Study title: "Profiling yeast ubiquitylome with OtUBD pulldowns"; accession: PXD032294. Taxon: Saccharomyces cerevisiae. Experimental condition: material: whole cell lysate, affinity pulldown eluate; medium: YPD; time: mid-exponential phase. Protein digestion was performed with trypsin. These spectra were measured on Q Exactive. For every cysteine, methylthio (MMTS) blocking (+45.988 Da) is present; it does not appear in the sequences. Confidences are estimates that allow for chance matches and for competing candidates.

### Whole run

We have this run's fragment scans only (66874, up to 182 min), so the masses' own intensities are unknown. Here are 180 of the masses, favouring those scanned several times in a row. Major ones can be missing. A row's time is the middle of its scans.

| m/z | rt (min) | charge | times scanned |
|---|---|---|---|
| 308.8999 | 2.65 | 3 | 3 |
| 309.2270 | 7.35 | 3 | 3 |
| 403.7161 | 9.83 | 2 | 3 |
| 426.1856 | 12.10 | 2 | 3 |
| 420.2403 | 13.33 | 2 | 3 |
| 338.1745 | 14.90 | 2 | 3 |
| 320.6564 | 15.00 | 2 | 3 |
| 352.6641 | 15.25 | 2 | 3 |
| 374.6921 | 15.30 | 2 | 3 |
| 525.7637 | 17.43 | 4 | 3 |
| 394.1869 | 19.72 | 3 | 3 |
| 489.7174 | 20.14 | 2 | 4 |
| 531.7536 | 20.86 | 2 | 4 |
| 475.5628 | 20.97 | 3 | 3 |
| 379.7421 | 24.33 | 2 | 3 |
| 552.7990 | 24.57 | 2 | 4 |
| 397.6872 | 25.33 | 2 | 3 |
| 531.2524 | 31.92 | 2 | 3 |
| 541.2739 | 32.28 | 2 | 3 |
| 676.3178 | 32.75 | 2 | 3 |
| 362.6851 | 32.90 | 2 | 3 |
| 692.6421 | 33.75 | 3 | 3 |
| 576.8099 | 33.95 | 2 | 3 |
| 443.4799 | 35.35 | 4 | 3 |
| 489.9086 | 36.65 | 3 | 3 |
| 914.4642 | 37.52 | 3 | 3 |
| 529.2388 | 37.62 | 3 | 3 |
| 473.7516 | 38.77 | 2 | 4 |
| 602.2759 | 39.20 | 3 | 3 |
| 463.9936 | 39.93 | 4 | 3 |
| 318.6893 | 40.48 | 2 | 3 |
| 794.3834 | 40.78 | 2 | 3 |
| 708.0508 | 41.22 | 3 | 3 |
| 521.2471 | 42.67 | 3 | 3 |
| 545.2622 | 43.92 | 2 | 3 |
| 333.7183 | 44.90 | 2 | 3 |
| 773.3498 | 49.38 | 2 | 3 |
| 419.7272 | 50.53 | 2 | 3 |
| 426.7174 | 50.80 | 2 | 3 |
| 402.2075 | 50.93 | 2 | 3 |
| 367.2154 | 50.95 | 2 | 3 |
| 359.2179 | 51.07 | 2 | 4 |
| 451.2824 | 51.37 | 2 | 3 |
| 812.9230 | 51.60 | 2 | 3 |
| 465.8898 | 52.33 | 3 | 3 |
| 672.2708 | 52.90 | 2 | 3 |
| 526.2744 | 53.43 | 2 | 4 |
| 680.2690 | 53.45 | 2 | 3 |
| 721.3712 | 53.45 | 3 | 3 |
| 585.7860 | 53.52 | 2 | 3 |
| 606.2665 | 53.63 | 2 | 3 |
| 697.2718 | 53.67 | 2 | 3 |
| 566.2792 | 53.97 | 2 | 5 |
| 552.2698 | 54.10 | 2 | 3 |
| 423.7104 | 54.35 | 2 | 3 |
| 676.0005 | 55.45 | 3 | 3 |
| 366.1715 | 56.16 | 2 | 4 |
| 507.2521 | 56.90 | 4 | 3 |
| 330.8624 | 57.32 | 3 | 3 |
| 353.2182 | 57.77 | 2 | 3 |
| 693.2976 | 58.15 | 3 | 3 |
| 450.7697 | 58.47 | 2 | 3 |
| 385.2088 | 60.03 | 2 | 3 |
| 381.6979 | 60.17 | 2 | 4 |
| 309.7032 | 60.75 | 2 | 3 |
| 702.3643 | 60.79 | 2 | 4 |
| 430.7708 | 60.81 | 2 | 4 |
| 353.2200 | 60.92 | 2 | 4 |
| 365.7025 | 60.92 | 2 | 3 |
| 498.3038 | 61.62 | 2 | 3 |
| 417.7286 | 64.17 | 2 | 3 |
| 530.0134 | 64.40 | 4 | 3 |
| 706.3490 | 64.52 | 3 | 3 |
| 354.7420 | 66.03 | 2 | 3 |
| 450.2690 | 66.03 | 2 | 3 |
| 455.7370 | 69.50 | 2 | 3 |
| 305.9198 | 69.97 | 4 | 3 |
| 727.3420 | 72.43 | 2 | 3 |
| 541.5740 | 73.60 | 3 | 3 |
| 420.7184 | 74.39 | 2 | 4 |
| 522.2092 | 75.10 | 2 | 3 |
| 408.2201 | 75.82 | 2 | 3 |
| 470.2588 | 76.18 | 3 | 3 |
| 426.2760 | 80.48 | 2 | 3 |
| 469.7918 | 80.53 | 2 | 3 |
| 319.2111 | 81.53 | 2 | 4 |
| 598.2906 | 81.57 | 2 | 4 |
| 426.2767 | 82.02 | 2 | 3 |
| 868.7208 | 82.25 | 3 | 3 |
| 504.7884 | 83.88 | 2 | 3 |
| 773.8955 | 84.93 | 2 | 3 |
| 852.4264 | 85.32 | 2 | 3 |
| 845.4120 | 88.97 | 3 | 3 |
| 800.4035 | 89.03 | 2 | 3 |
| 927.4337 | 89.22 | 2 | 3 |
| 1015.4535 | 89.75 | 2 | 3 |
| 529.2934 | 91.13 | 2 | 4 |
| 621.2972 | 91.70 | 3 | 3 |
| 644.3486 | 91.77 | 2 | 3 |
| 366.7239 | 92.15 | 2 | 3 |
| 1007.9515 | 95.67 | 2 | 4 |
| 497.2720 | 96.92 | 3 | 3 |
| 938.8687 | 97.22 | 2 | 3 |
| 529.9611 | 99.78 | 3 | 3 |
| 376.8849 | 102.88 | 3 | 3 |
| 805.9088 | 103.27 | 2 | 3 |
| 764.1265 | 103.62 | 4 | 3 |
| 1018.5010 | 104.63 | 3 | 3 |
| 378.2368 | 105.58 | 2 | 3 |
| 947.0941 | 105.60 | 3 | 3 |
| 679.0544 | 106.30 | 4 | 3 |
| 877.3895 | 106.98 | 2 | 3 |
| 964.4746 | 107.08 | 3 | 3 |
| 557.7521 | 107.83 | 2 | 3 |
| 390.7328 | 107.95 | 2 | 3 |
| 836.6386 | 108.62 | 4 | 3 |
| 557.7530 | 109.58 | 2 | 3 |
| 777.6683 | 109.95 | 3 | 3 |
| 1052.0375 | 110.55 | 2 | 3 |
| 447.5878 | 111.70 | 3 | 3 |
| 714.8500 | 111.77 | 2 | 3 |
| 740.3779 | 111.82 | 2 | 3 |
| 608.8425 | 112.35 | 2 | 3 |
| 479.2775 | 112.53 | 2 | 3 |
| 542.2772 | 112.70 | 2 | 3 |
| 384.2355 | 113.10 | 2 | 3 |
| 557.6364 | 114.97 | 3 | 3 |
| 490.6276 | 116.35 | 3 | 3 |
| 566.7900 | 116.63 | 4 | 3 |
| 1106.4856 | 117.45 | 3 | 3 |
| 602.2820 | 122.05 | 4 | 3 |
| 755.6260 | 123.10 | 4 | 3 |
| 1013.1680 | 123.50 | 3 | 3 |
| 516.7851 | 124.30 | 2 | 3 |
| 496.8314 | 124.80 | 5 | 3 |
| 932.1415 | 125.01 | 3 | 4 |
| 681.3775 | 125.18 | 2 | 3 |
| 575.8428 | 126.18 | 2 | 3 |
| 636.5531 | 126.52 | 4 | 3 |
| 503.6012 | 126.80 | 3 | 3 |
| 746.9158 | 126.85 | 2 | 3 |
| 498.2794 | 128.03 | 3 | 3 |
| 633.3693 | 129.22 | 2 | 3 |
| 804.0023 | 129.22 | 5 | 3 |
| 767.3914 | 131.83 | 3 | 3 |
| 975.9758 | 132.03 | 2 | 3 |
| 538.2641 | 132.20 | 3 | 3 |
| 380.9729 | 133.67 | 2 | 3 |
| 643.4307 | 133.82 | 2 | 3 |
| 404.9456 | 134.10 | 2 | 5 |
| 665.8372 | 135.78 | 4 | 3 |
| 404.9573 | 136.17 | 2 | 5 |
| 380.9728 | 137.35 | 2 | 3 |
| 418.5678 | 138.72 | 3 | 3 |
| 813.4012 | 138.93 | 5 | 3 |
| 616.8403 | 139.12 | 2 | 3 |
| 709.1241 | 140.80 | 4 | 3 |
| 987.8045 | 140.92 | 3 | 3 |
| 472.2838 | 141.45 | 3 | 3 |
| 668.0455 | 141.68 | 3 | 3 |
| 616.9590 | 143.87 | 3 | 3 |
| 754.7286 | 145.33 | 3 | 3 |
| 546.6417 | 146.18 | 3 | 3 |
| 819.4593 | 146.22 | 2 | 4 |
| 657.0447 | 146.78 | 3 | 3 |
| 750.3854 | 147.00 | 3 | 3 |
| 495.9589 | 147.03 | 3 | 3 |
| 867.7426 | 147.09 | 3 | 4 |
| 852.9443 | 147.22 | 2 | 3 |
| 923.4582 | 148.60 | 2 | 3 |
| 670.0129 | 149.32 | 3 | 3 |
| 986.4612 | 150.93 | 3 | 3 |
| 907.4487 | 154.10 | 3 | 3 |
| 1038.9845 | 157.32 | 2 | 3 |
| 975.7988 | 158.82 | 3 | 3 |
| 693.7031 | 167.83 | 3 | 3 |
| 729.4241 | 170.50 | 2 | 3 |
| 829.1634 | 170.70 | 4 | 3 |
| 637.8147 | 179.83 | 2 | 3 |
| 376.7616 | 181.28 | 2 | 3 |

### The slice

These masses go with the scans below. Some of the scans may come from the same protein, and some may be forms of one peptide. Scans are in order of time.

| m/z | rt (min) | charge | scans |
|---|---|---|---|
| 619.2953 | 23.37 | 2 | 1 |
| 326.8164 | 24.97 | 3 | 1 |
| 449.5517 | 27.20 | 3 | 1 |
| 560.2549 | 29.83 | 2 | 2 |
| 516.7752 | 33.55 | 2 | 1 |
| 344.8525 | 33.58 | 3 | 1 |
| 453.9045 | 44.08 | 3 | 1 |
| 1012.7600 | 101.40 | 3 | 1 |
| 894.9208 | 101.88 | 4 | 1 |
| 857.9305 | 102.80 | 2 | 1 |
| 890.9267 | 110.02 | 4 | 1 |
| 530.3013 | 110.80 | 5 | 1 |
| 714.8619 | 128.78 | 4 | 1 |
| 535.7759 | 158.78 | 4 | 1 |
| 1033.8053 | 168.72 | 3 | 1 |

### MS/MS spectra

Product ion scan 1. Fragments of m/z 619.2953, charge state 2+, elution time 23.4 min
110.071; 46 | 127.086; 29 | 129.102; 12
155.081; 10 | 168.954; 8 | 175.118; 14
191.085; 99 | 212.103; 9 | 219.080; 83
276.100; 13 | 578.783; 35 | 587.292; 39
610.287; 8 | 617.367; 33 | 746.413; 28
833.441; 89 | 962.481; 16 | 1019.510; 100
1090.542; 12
First choice: M(ox)AGESESNLRK
P(correct): 99%
From: Cell division control protein 48 (CDC48, P25694)
Fragment annotation: 129.10 -> y1-H2O+ | 155.08 -> b2-CH4SO+ | 191.09 -> a2+ | 212.10 -> b3-CH4SO+ | 219.08 -> b2+ | 276.10 -> b3+ | 587.29 -> precursor-CH4SO++ | 610.29 -> precursor-H2O++ | 617.37 -> y5+ | 746.41 -> y6+ | 833.44 -> y7+ | 962.48 -> y8+ | 1019.51 -> y9+ | 1090.54 -> y10+

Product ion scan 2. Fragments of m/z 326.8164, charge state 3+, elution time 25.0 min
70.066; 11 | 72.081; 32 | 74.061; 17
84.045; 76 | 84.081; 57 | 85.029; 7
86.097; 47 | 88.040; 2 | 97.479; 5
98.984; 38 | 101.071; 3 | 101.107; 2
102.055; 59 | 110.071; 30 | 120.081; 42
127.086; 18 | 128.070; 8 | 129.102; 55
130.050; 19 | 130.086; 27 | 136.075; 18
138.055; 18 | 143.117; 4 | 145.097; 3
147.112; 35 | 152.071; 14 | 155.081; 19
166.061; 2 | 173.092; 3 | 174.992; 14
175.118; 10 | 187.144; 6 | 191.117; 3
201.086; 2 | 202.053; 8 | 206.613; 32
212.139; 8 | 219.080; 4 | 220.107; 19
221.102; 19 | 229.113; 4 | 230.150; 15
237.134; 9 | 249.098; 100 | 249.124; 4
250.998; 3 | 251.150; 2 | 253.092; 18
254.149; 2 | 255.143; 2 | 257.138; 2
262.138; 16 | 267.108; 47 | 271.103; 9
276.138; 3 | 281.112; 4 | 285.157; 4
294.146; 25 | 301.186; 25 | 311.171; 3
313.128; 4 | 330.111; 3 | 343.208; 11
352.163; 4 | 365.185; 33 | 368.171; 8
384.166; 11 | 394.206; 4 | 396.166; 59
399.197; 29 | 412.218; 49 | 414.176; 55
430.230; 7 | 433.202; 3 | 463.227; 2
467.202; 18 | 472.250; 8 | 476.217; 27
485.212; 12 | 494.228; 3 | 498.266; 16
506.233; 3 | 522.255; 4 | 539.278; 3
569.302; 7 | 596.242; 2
First choice: EHFAEAM(ox)K
P(correct): 99%
From: Cell division control protein 48 (CDC48, P25694)
Fragment annotation: 74.06 -> y1++ | 84.05 -> Imm-E-H2O | 84.08 -> Imm-K-NH3 | 101.11 -> Imm-K | 102.06 -> a1+ | 110.07 -> Imm-H | 120.08 -> Imm-F | 129.10 -> y1-H2O+ | 130.09 -> y1-NH3+ | 147.11 -> y1+ | 173.09 -> internal AE-CO | 201.09 -> internal AE | 219.08 -> internal AM(ox) | 230.15 -> y2-CH4SO+ | 249.10 -> b2-H2O+ | 267.11 -> b2+ | 276.14 -> y2-H2O+ | 294.15 -> y2+ | 301.19 -> y3-CH4SO+ | 365.19 -> y3+ | 396.17 -> b3-H2O+ | 414.18 -> b3+ | 430.23 -> y4-CH4SO+ | 467.20 -> b4-H2O+ | 476.22 -> y4-H2O+ | 485.21 -> b4+ | 494.23 -> y4+ | 596.24 -> b5-H2O+

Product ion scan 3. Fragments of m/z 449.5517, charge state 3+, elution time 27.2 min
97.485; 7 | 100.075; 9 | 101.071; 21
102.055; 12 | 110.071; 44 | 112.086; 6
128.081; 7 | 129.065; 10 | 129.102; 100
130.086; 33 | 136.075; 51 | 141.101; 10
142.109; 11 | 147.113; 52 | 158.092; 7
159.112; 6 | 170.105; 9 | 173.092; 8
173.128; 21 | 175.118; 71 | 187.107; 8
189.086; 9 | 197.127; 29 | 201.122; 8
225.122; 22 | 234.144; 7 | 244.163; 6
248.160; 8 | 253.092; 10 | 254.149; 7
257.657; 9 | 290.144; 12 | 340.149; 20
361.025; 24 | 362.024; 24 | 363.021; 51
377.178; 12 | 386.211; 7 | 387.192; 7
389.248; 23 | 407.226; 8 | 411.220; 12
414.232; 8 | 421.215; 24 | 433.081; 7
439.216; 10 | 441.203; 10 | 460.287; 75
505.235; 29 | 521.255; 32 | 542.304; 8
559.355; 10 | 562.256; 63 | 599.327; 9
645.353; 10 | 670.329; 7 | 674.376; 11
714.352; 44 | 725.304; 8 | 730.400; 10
First choice: ARGGSLGDAGGASDR
P(correct): 99%
From: Cell division control protein 48 (CDC48, P25694)
Fragment annotation: 112.09 -> Imm-R-NH3 | 158.09 -> y1-NH3+ | 175.12 -> y1+ | 290.14 -> y2+ | 377.18 -> y3+ | 505.24 -> y5+ | 542.30 -> b6+ | 562.26 -> y6+ | 599.33 -> b7+ | 714.35 -> b8+

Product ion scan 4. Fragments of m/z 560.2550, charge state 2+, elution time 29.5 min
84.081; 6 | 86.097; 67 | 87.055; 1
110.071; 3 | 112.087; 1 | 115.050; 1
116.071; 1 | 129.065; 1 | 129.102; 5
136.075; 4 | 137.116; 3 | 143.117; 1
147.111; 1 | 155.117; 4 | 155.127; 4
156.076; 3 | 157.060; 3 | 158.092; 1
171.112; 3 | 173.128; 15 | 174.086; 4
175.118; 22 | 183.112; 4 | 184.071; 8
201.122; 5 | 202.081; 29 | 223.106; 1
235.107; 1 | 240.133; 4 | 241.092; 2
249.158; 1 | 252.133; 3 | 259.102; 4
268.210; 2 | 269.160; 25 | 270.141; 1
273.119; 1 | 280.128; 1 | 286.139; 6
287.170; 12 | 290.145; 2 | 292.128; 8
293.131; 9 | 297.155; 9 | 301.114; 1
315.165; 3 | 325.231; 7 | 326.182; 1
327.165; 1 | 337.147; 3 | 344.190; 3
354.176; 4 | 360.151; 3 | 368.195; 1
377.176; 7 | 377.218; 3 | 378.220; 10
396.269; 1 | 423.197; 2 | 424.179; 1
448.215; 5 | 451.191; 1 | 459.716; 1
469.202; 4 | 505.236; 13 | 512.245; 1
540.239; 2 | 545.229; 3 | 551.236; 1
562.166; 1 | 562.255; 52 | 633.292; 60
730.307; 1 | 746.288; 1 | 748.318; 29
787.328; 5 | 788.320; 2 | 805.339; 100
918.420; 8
Relative to scan 3, the neutral mass is about 227.14 Da lighter. The peaks in common include scan 3's y1+, y2+, y3+, y5+ and y6+. Moved by the same mass: scan 3's b6+ to 315.17 (b4+ here).
First choice: GGSLGDAGGASDR
P(correct): 99%
From: Cell division control protein 48 (CDC48, P25694)
Fragment annotation: 86.10 -> Imm-L/I | 87.06 -> a2+ | 112.09 -> Imm-R-NH3 | 115.05 -> b2+ | 129.07 -> internal AG | 143.12 -> internal LG-CO | 158.09 -> y1-NH3+ | 171.11 -> internal LG | 173.13 -> internal SL-CO | 174.09 -> a3+ | 175.12 -> y1+ | 183.11 -> internal SL-H2O | 184.07 -> b3-H2O+ | 201.12 -> internal SL | 202.08 -> b3+ | 273.12 -> y2-NH3+ | 286.14 -> internal LGD | 287.17 -> a4+ | 290.15 -> y2+ | 297.16 -> b4-H2O+ | 301.11 -> internal GDAG | 315.17 -> b4+ | 354.18 -> b5-H2O+ | 360.15 -> y3-NH3+ | 377.18 -> y3+ | 448.22 -> y4+ | 459.72 -> y10++ | 469.20 -> b6-H2O+ | 505.24 -> y5+ | 540.24 -> b7-H2O+ | 545.23 -> y6-NH3+ | 562.26 -> y6+ | 633.29 -> y7+ | 730.31 -> y8-H2O+ | 748.32 -> y8+ | 787.33 -> y9-H2O+ | 788.32 -> y9-NH3+ | 805.34 -> y9+ | 918.42 -> y10+

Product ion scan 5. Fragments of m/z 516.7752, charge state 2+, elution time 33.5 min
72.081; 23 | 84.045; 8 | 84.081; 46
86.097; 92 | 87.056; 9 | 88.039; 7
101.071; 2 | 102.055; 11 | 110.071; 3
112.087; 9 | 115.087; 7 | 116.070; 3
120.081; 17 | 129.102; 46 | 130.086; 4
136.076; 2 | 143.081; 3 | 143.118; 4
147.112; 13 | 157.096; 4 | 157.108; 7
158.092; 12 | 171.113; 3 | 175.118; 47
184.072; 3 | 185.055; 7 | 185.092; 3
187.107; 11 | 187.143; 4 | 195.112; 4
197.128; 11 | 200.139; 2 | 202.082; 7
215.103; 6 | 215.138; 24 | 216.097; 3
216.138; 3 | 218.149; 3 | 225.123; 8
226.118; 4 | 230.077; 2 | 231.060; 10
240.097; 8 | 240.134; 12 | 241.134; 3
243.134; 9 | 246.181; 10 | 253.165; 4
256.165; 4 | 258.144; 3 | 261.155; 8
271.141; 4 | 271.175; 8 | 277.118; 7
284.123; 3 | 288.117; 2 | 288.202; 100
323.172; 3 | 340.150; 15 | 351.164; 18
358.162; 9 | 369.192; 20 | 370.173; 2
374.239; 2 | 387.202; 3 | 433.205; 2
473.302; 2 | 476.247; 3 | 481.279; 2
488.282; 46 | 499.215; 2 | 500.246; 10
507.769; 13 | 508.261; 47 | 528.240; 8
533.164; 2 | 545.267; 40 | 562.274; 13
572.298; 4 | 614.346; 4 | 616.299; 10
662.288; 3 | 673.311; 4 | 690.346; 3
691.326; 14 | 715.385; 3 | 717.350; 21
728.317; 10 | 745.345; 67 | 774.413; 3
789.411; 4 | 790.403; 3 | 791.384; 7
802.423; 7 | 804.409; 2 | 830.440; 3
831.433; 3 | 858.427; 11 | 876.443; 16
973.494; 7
First choice: RSVSDAELR
P(correct): 99%
From: Cell division control protein 48 (CDC48, P25694)
Fragment annotation: 72.08 -> Imm-V | 84.05 -> Imm-E-H2O | 86.10 -> Imm-L/I | 88.04 -> Imm-D | 102.06 -> Imm-E | 112.09 -> Imm-R-NH3 | 157.11 -> y1-H2O+ | 158.09 -> y1-NH3+ | 175.12 -> y1+ | 187.11 -> internal SV | 215.14 -> internal EL-CO | 225.12 -> internal EL-H2O | 243.13 -> internal EL | 271.18 -> y2-NH3+ | 288.20 -> y2+ | 488.28 -> y4+ | 507.77 -> precursor-H2O++ | 508.26 -> precursor-NH3++ | 528.24 -> b5-NH3+ | 545.27 -> b5+ | 616.30 -> b6+ | 673.31 -> y6-NH3+ | 690.35 -> y6+ | 717.35 -> a7+ | 728.32 -> b7-NH3+ | 745.35 -> b7+ | 789.41 -> y7+ | 830.44 -> a8+ | 858.43 -> b8+ | 876.44 -> y8+

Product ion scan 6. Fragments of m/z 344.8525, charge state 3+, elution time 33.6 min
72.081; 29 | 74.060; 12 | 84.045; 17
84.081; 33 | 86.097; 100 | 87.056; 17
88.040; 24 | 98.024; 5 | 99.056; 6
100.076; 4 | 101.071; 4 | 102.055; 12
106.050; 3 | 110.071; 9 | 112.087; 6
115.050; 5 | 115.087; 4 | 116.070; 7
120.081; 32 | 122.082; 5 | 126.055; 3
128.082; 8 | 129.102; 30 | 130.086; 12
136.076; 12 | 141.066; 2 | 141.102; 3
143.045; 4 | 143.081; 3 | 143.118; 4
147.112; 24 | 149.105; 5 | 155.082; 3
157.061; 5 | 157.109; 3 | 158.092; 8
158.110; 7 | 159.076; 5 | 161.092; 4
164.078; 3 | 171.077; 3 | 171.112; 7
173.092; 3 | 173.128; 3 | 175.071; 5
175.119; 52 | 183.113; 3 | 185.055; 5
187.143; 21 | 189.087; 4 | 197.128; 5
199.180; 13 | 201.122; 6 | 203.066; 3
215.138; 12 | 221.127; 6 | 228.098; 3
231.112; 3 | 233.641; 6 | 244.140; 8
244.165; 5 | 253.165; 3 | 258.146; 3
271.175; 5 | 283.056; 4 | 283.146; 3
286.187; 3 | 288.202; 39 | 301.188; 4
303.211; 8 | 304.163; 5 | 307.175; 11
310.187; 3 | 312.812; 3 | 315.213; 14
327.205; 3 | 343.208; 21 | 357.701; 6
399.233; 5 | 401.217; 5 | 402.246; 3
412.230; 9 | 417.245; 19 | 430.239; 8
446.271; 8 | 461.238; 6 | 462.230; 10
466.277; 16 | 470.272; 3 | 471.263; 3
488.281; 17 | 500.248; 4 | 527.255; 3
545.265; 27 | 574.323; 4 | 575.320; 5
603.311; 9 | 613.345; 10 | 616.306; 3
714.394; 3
Same neutral mass as scan 5, in a different charge state and at about the same time. Recurring here: scan 5's b5+, b6+, y1+, y2+ and y4+.
First choice: RSVSDAELR
P(correct): 99%
From: Cell division control protein 48 (CDC48, P25694)
Fragment annotation: 72.08 -> Imm-V | 84.05 -> Imm-E-H2O | 86.10 -> Imm-L/I | 88.04 -> Imm-D | 102.06 -> Imm-E | 112.09 -> Imm-R-NH3 | 157.11 -> y1-H2O+ | 158.09 -> y1-NH3+ | 175.12 -> y1+ | 244.14 -> b2+ | 271.18 -> y2-NH3+ | 288.20 -> y2+ | 315.21 -> a3+ | 343.21 -> b3+ | 399.23 -> y3-H2O+ | 402.25 -> a4+ | 412.23 -> b4-H2O+ | 417.25 -> y3+ | 430.24 -> b4+ | 470.27 -> y4-H2O+ | 488.28 -> y4+ | 527.26 -> b5-H2O+ | 545.27 -> b5+ | 603.31 -> y5+ | 616.31 -> b6+

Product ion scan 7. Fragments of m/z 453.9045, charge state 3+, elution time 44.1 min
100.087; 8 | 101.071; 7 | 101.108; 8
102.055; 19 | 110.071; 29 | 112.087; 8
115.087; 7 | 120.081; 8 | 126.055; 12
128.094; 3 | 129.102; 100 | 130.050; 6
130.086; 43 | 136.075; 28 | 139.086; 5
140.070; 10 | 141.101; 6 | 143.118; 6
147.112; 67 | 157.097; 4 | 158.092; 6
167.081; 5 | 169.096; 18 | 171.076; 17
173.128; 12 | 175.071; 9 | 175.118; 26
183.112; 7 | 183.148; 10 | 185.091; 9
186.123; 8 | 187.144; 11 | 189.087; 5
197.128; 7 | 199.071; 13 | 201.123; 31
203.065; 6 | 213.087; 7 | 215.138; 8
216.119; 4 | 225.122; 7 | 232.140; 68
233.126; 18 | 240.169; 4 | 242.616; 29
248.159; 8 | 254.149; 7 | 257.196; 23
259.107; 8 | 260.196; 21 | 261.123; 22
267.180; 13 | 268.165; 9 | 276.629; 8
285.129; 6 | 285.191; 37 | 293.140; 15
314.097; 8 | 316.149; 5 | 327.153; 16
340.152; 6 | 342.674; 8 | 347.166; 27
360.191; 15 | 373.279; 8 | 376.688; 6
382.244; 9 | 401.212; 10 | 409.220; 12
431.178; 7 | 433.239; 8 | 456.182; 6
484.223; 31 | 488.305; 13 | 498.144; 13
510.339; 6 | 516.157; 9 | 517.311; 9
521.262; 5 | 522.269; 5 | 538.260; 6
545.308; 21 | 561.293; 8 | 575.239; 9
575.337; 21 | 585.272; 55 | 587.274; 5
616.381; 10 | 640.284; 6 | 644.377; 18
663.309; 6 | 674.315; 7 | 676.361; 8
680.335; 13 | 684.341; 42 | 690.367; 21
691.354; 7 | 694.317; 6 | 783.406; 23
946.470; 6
First choice: unassigned

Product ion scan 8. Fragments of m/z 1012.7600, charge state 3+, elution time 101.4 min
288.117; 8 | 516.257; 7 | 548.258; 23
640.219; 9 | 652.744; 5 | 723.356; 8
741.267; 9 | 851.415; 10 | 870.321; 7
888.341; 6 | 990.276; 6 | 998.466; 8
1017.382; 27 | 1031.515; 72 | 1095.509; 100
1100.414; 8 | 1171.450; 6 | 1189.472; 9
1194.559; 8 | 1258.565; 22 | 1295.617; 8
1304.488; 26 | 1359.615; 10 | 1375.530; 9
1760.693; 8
First choice: (ac)-SDEEHTFETADAGSSATYPM(ox)QCSALRK
P(correct): 99%
From: Eukaryotic translation initiation factor 5A-1 (HYP2, P23301)
Fragment annotation: 288.12 -> internal TAD | 516.26 -> y9-CH4SO++ | 548.26 -> y9++ | 640.22 -> b5+ | 652.74 -> b11++ | 723.36 -> y6+ | 741.27 -> b6+ | 851.42 -> y7+ | 870.32 -> b7-H2O+ | 888.34 -> b7+ | 998.47 -> y8+ | 1017.38 -> b8+ | 1031.52 -> y9-CH4SO+ | 1095.51 -> y9+ | 1100.41 -> b9-H2O+ | 1171.45 -> b10-H2O+ | 1189.47 -> b10+ | 1258.57 -> y10+ | 1295.62 -> y11-CH4SO+ | 1304.49 -> b11+ | 1359.62 -> y11+ | 1375.53 -> b12+ | 1760.69 -> b17-H2O+

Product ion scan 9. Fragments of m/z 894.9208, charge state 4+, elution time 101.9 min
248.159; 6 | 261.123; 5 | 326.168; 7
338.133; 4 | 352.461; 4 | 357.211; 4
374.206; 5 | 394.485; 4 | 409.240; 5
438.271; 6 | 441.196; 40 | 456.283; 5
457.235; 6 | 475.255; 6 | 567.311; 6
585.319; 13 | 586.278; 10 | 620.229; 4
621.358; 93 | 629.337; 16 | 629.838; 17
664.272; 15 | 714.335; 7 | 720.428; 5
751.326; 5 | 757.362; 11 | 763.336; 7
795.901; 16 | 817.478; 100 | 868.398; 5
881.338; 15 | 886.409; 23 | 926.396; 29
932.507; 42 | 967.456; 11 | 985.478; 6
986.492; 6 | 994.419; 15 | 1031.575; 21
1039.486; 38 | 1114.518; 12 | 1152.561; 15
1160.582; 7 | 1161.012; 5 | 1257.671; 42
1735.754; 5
First choice: EVKVEGEDVEM(ox)TDEGAKAEQEPEVDPVPYITK
P(correct): 90%
From: Cell division control protein 48 (CDC48, P25694)
Fragment annotation: 248.16 -> y2+ | 261.12 -> internal PY | 326.17 -> internal PEV | 357.21 -> b3+ | 374.21 -> internal PYI | 409.24 -> y7++ | 438.27 -> b4-H2O+ | 441.20 -> internal PEVD | 456.28 -> b4+ | 475.26 -> internal PYIT | 567.31 -> b5-H2O+ | 585.32 -> b5+ | 621.36 -> y5+ | 629.34 -> y11++ | 629.84 -> y11++ isotope | 720.43 -> y6+ | 817.48 -> y7+ | 868.40 -> b8-H2O+ | 886.41 -> b8+ | 932.51 -> y8+ | 985.48 -> b9+ | 1031.58 -> y9+ | 1114.52 -> b10+ | 1257.67 -> y11+

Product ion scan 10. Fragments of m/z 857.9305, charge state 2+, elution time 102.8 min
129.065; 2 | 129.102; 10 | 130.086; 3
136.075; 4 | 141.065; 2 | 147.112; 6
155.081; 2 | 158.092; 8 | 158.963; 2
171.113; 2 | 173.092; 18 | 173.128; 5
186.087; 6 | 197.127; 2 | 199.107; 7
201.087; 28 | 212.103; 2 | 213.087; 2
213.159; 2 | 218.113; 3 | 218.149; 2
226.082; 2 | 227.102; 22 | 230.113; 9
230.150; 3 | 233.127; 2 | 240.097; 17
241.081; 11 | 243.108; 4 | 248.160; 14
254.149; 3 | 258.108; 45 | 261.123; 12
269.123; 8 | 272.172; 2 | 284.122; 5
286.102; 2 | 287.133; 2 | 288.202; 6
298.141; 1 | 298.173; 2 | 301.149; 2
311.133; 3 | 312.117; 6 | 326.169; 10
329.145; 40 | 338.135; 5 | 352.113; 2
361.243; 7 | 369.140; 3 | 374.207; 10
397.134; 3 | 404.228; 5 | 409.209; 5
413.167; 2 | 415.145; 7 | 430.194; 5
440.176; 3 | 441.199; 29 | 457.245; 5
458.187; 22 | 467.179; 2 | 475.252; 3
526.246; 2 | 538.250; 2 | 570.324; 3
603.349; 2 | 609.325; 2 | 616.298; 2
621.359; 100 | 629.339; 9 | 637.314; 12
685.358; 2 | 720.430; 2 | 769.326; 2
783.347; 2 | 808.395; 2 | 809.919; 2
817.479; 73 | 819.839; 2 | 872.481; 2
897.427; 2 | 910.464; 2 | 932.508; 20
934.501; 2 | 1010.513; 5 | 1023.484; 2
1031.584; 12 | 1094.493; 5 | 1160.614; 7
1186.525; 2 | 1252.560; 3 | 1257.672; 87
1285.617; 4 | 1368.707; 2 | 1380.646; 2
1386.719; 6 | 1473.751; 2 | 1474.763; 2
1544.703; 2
Against scan 9, the neutral mass is about 1861.81 Da lighter. The peaks in common include scan 9's y2+, y5+, y6+, y7+, y8+, y9+, y11+ and y11++.
First choice: AEQEPEVDPVPYITK
P(correct): 99%
From: Cell division control protein 48 (CDC48, P25694)
Fragment annotation: 129.10 -> y1-H2O+ | 130.09 -> y1-NH3+ | 136.08 -> Imm-Y | 147.11 -> y1+ | 173.09 -> a2+ | 197.13 -> internal PV | 199.11 -> internal EP-CO | 201.09 -> b2+ | 213.09 -> internal DP | 227.10 -> internal EP | 230.11 -> internal EQ-CO | 230.15 -> y2-H2O+ | 233.13 -> internal PY-CO | 240.10 -> internal EQ-H2O | 248.16 -> y2+ | 258.11 -> internal EQ | 261.12 -> internal PY | 301.15 -> a3+ | 311.13 -> b3-H2O+ | 312.12 -> b3-NH3+ | 326.17 -> internal PEV | 329.15 -> b3+ | 361.24 -> y3+ | 374.21 -> internal PYI | 409.21 -> internal DPVP | 430.19 -> a4+ | 440.18 -> b4-H2O+ | 441.20 -> internal PEVD | 457.25 -> internal PVPY | 458.19 -> b4+ | 475.25 -> internal PYIT | 538.25 -> internal PEVDP | 570.32 -> internal PVPYI | 603.35 -> y5-H2O+ | 621.36 -> y5+ | 629.34 -> y11++ | 637.31 -> internal PEVDPV | 720.43 -> y6+ | 783.35 -> b7+ | 817.48 -> y7+ | 932.51 -> y8+ | 1031.58 -> y9+ | 1094.49 -> b10+ | 1160.61 -> y10+ | 1257.67 -> y11+ | 1368.71 -> y12-H2O+ | 1386.72 -> y12+

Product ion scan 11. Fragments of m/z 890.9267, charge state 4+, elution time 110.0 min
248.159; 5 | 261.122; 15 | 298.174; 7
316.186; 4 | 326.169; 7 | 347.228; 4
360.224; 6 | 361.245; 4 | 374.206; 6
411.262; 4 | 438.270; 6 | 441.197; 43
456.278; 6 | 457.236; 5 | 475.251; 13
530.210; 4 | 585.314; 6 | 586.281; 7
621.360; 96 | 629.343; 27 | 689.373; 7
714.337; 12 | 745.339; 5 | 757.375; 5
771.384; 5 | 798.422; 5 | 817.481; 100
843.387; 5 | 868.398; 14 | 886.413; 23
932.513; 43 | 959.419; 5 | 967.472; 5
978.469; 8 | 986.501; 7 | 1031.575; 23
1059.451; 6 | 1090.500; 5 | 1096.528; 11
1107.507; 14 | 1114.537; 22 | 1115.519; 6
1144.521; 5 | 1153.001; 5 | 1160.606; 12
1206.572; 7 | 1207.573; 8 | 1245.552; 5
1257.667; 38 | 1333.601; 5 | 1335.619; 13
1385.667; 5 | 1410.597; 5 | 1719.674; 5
Against scan 9, the neutral mass is about 15.98 Da lighter. The peaks in common include scan 9's b10+, y2+, y5+, y7+, y8+, y9+, y11+ and y11++.
First choice: EVKVEGEDVEMTDEGAKAEQEPEVDPVPYITK
P(correct): 90%
From: Cell division control protein 48 (CDC48, P25694)
Fragment annotation: 248.16 -> y2+ | 261.12 -> internal PY | 326.17 -> internal PEV | 361.25 -> y3+ | 374.21 -> internal PYI | 438.27 -> b4-H2O+ | 441.20 -> internal PEVD | 456.28 -> b4+ | 457.24 -> internal KAEQ | 475.25 -> internal PYIT | 585.31 -> b5+ | 621.36 -> y5+ | 629.34 -> y11++ | 771.38 -> b7+ | 817.48 -> y7+ | 868.40 -> b8-H2O+ | 886.41 -> b8+ | 932.51 -> y8+ | 967.47 -> b9-H2O+ | 1031.58 -> y9+ | 1096.53 -> b10-H2O+ | 1114.54 -> b10+ | 1160.61 -> y10+ | 1245.55 -> b11+ | 1257.67 -> y11+

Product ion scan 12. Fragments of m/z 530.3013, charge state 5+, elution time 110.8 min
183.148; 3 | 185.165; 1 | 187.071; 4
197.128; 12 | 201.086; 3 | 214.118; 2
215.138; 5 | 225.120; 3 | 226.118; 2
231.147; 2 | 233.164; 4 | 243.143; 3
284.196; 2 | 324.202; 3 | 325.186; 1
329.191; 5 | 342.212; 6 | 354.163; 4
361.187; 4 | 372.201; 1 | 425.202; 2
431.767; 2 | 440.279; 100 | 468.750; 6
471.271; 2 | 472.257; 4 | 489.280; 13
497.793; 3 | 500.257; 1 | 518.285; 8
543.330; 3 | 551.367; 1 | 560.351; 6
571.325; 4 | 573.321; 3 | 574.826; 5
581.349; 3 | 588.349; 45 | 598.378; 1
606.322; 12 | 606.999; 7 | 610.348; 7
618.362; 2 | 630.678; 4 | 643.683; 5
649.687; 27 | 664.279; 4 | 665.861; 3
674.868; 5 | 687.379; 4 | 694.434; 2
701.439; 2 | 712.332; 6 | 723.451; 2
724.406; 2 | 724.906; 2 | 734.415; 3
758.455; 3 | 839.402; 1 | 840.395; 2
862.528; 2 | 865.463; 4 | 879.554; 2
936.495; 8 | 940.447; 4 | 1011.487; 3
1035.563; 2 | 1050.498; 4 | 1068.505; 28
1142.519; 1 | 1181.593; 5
First choice: KNVFVIGATNRPDQIDPAILRPGR
P(correct): 99%
From: Cell division control protein 48 (CDC48, P25694)
Fragment annotation: 214.12 -> internal NV | 226.12 -> b2-NH3+ | 243.14 -> b2+ | 324.20 -> b3-H2O+ | 325.19 -> b3-NH3+ | 329.19 -> y3+ | 342.21 -> b3+ | 361.19 -> internal NVF | 372.20 -> internal TNR | 431.77 -> y8-NH3++ | 440.28 -> y8++ | 471.27 -> b4-H2O+ | 472.26 -> b4-NH3+ | 489.28 -> b4+ | 497.79 -> y9++ | 551.37 -> internal PAILR | 560.35 -> a5+ | 571.33 -> b5-NH3+ | 573.32 -> y15+++ | 581.35 -> y5-NH3+ | 588.35 -> b5+ | 598.38 -> y5+ | 607.00 -> y16+++ | 618.36 -> y11++ | 630.68 -> y17+++ | 649.69 -> y18+++ | 687.38 -> y19+++ | 694.43 -> y6-NH3+ | 701.44 -> b6+ | 724.41 -> y13++ | 724.91 -> y13++ isotope | 758.46 -> b7+ | 862.53 -> y8-NH3+ | 879.55 -> y8+

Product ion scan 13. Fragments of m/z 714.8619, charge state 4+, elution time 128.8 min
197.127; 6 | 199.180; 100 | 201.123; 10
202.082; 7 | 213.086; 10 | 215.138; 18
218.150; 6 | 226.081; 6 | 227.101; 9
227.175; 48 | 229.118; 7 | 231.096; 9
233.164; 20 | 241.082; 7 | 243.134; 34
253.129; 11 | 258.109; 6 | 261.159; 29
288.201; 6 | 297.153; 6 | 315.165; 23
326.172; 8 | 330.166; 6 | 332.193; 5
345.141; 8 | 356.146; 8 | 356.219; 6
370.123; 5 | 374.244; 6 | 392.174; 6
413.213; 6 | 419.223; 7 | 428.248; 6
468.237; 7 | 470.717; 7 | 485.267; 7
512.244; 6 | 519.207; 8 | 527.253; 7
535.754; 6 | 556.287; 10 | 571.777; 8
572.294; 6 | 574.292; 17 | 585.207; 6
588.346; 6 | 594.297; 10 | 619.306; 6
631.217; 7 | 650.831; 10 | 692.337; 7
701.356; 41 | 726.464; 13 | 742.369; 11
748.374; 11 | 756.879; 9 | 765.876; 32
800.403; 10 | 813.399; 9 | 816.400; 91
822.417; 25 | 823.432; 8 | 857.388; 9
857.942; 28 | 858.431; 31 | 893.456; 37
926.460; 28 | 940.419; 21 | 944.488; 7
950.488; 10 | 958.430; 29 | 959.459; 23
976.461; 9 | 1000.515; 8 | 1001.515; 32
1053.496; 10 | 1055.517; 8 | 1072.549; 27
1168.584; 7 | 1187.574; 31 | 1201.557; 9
First choice: LIEEEQDTLAALETLDAGKPYHSNAK
P(correct): 99%
From: Aldehyde dehydrogenase [NAD(P)+] 1 (ALD2, P47771)
Fragment annotation: 197.13 -> internal TL-H2O | 199.18 -> a2+ | 201.12 -> y2-NH3+ | 202.08 -> internal SN | 213.09 -> internal ET-H2O | 215.14 -> internal TL | 218.15 -> y2+ | 227.18 -> b2+ | 229.12 -> internal LD | 231.10 -> internal ET | 243.13 -> internal IE | 258.11 -> internal EQ | 315.17 -> y3-NH3+ | 330.17 -> internal DTL | 332.19 -> y3+ | 345.14 -> internal QDT | 356.22 -> b3+ | 419.22 -> y4+ | 485.27 -> b4+ | 556.29 -> y5+ | 572.29 -> y16+++ | 594.30 -> y11++ | 650.83 -> y12++ | 701.36 -> y13++ | 742.37 -> b6+ | 748.37 -> y21+++ | 756.88 -> y14-H2O++ | 765.88 -> y14++ | 813.40 -> b22+++ | 816.40 -> y7+ | 822.42 -> y15++ | 857.39 -> b7+ | 857.94 -> y16++ | 893.46 -> y17++ | 940.42 -> b8-H2O+ | 944.49 -> y8+ | 958.43 -> b8+ | 1000.52 -> y19++ | 1001.52 -> y9+ | 1053.50 -> b9-H2O+ | 1055.52 -> y10-NH3+ | 1072.55 -> y10+ | 1187.57 -> y11+

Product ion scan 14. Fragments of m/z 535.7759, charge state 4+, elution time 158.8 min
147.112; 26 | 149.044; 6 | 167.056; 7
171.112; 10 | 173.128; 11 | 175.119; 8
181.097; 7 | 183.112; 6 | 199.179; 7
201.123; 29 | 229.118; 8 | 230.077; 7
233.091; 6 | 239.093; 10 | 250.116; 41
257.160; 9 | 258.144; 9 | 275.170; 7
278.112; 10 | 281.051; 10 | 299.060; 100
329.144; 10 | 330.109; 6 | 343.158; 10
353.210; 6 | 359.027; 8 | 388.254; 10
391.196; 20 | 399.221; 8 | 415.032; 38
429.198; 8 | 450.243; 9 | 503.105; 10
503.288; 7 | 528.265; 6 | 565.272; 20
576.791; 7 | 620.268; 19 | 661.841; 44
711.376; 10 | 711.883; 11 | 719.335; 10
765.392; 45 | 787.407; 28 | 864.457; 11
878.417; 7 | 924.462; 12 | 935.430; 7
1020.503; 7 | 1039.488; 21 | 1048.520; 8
First choice: NYIDNVVGIIDHHFDLQK
P(correct): 99%
From: Polyphosphatase (PPX1, P38698)
Fragment annotation: 147.11 -> y1+ | 250.12 -> a2+ | 257.16 -> y2-H2O+ | 258.14 -> y2-NH3+ | 275.17 -> y2+ | 278.11 -> b2+ | 329.14 -> internal DNV | 343.16 -> internal IDN | 388.25 -> y3+ | 391.20 -> b3+ | 399.22 -> internal GIID | 576.79 -> y9++ | 620.27 -> b5+ | 661.84 -> y11++ | 711.38 -> y12++ | 711.88 -> y12++ isotope | 719.34 -> b6+ | 787.41 -> y6+ | 924.46 -> y7+ | 1039.49 -> y8+

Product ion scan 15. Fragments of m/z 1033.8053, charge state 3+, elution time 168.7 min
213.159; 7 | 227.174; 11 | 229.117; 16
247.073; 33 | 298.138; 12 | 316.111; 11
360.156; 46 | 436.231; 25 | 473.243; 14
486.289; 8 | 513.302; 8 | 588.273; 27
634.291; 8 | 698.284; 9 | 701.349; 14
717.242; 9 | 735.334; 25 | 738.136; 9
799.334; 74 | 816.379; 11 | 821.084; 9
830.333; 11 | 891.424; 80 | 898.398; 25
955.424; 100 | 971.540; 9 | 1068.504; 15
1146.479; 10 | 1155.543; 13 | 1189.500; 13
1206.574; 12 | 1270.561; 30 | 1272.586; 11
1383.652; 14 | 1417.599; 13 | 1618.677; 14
First choice: MDLIDLDEDEIDAEVLDSLGVTM(ox)DNFR
P(correct): 99%
From: Cell division control protein 48 (CDC48, P25694)
Fragment annotation: 213.16 -> internal VL | 227.17 -> internal LI | 229.12 -> internal DL | 247.07 -> b2+ | 316.11 -> internal DAE | 360.16 -> b3+ | 436.23 -> y3+ | 473.24 -> b4+ | 588.27 -> b5+ | 634.29 -> y5-CH4SO+ | 698.28 -> y5+ | 701.35 -> b6+ | 735.33 -> y6-CH4SO+ | 799.33 -> y6+ | 816.38 -> b7+ | 891.42 -> y8-CH4SO+ | 898.40 -> y7+ | 955.42 -> y8+ | 1068.50 -> y9+ | 1155.54 -> y10+ | 1189.50 -> b10+ | 1206.57 -> y11-CH4SO+ | 1270.56 -> y11+ | 1383.65 -> y12+ | 1417.60 -> b12+

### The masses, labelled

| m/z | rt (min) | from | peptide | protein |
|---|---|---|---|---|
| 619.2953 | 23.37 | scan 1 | M(ox)AGESESNLRK | CDC48 |
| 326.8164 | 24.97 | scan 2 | EHFAEAM(ox)K | CDC48 |
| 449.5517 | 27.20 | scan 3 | ARGGSLGDAGGASDR | CDC48 |
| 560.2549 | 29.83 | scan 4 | GGSLGDAGGASDR | CDC48 |
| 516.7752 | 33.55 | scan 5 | RSVSDAELR | CDC48 |
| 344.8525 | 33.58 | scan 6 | RSVSDAELR | CDC48 |
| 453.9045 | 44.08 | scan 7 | not assigned | - |
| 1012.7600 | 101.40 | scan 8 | (ac)-SDEEHTFETADAGSSATYPM(ox)QCSALRK | HYP2 |
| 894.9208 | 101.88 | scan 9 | EVKVEGEDVEM(ox)TDEGAKAEQEPEVDPVPYITK | CDC48 |
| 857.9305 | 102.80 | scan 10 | AEQEPEVDPVPYITK | CDC48 |
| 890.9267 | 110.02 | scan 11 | EVKVEGEDVEMTDEGAKAEQEPEVDPVPYITK | CDC48 |
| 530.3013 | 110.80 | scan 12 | KNVFVIGATNRPDQIDPAILRPGR | CDC48 |
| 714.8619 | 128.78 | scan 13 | LIEEEQDTLAALETLDAGKPYHSNAK | ALD2 |
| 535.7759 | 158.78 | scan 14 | NYIDNVVGIIDHHFDLQK | PPX1 |
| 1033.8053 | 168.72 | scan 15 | MDLIDLDEDEIDAEVLDSLGVTM(ox)DNFR | CDC48 |

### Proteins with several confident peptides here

- Scans 1, 2, 3, 4, 5, 6, 9, 10, 11, 12 and 15: 9 peptides of Cell division control protein 48 (CDC48, P25694). These scans cover residues 288-298, 437-463, 595-609, 625-648, 724-763 and 767-775 of its 835 residues.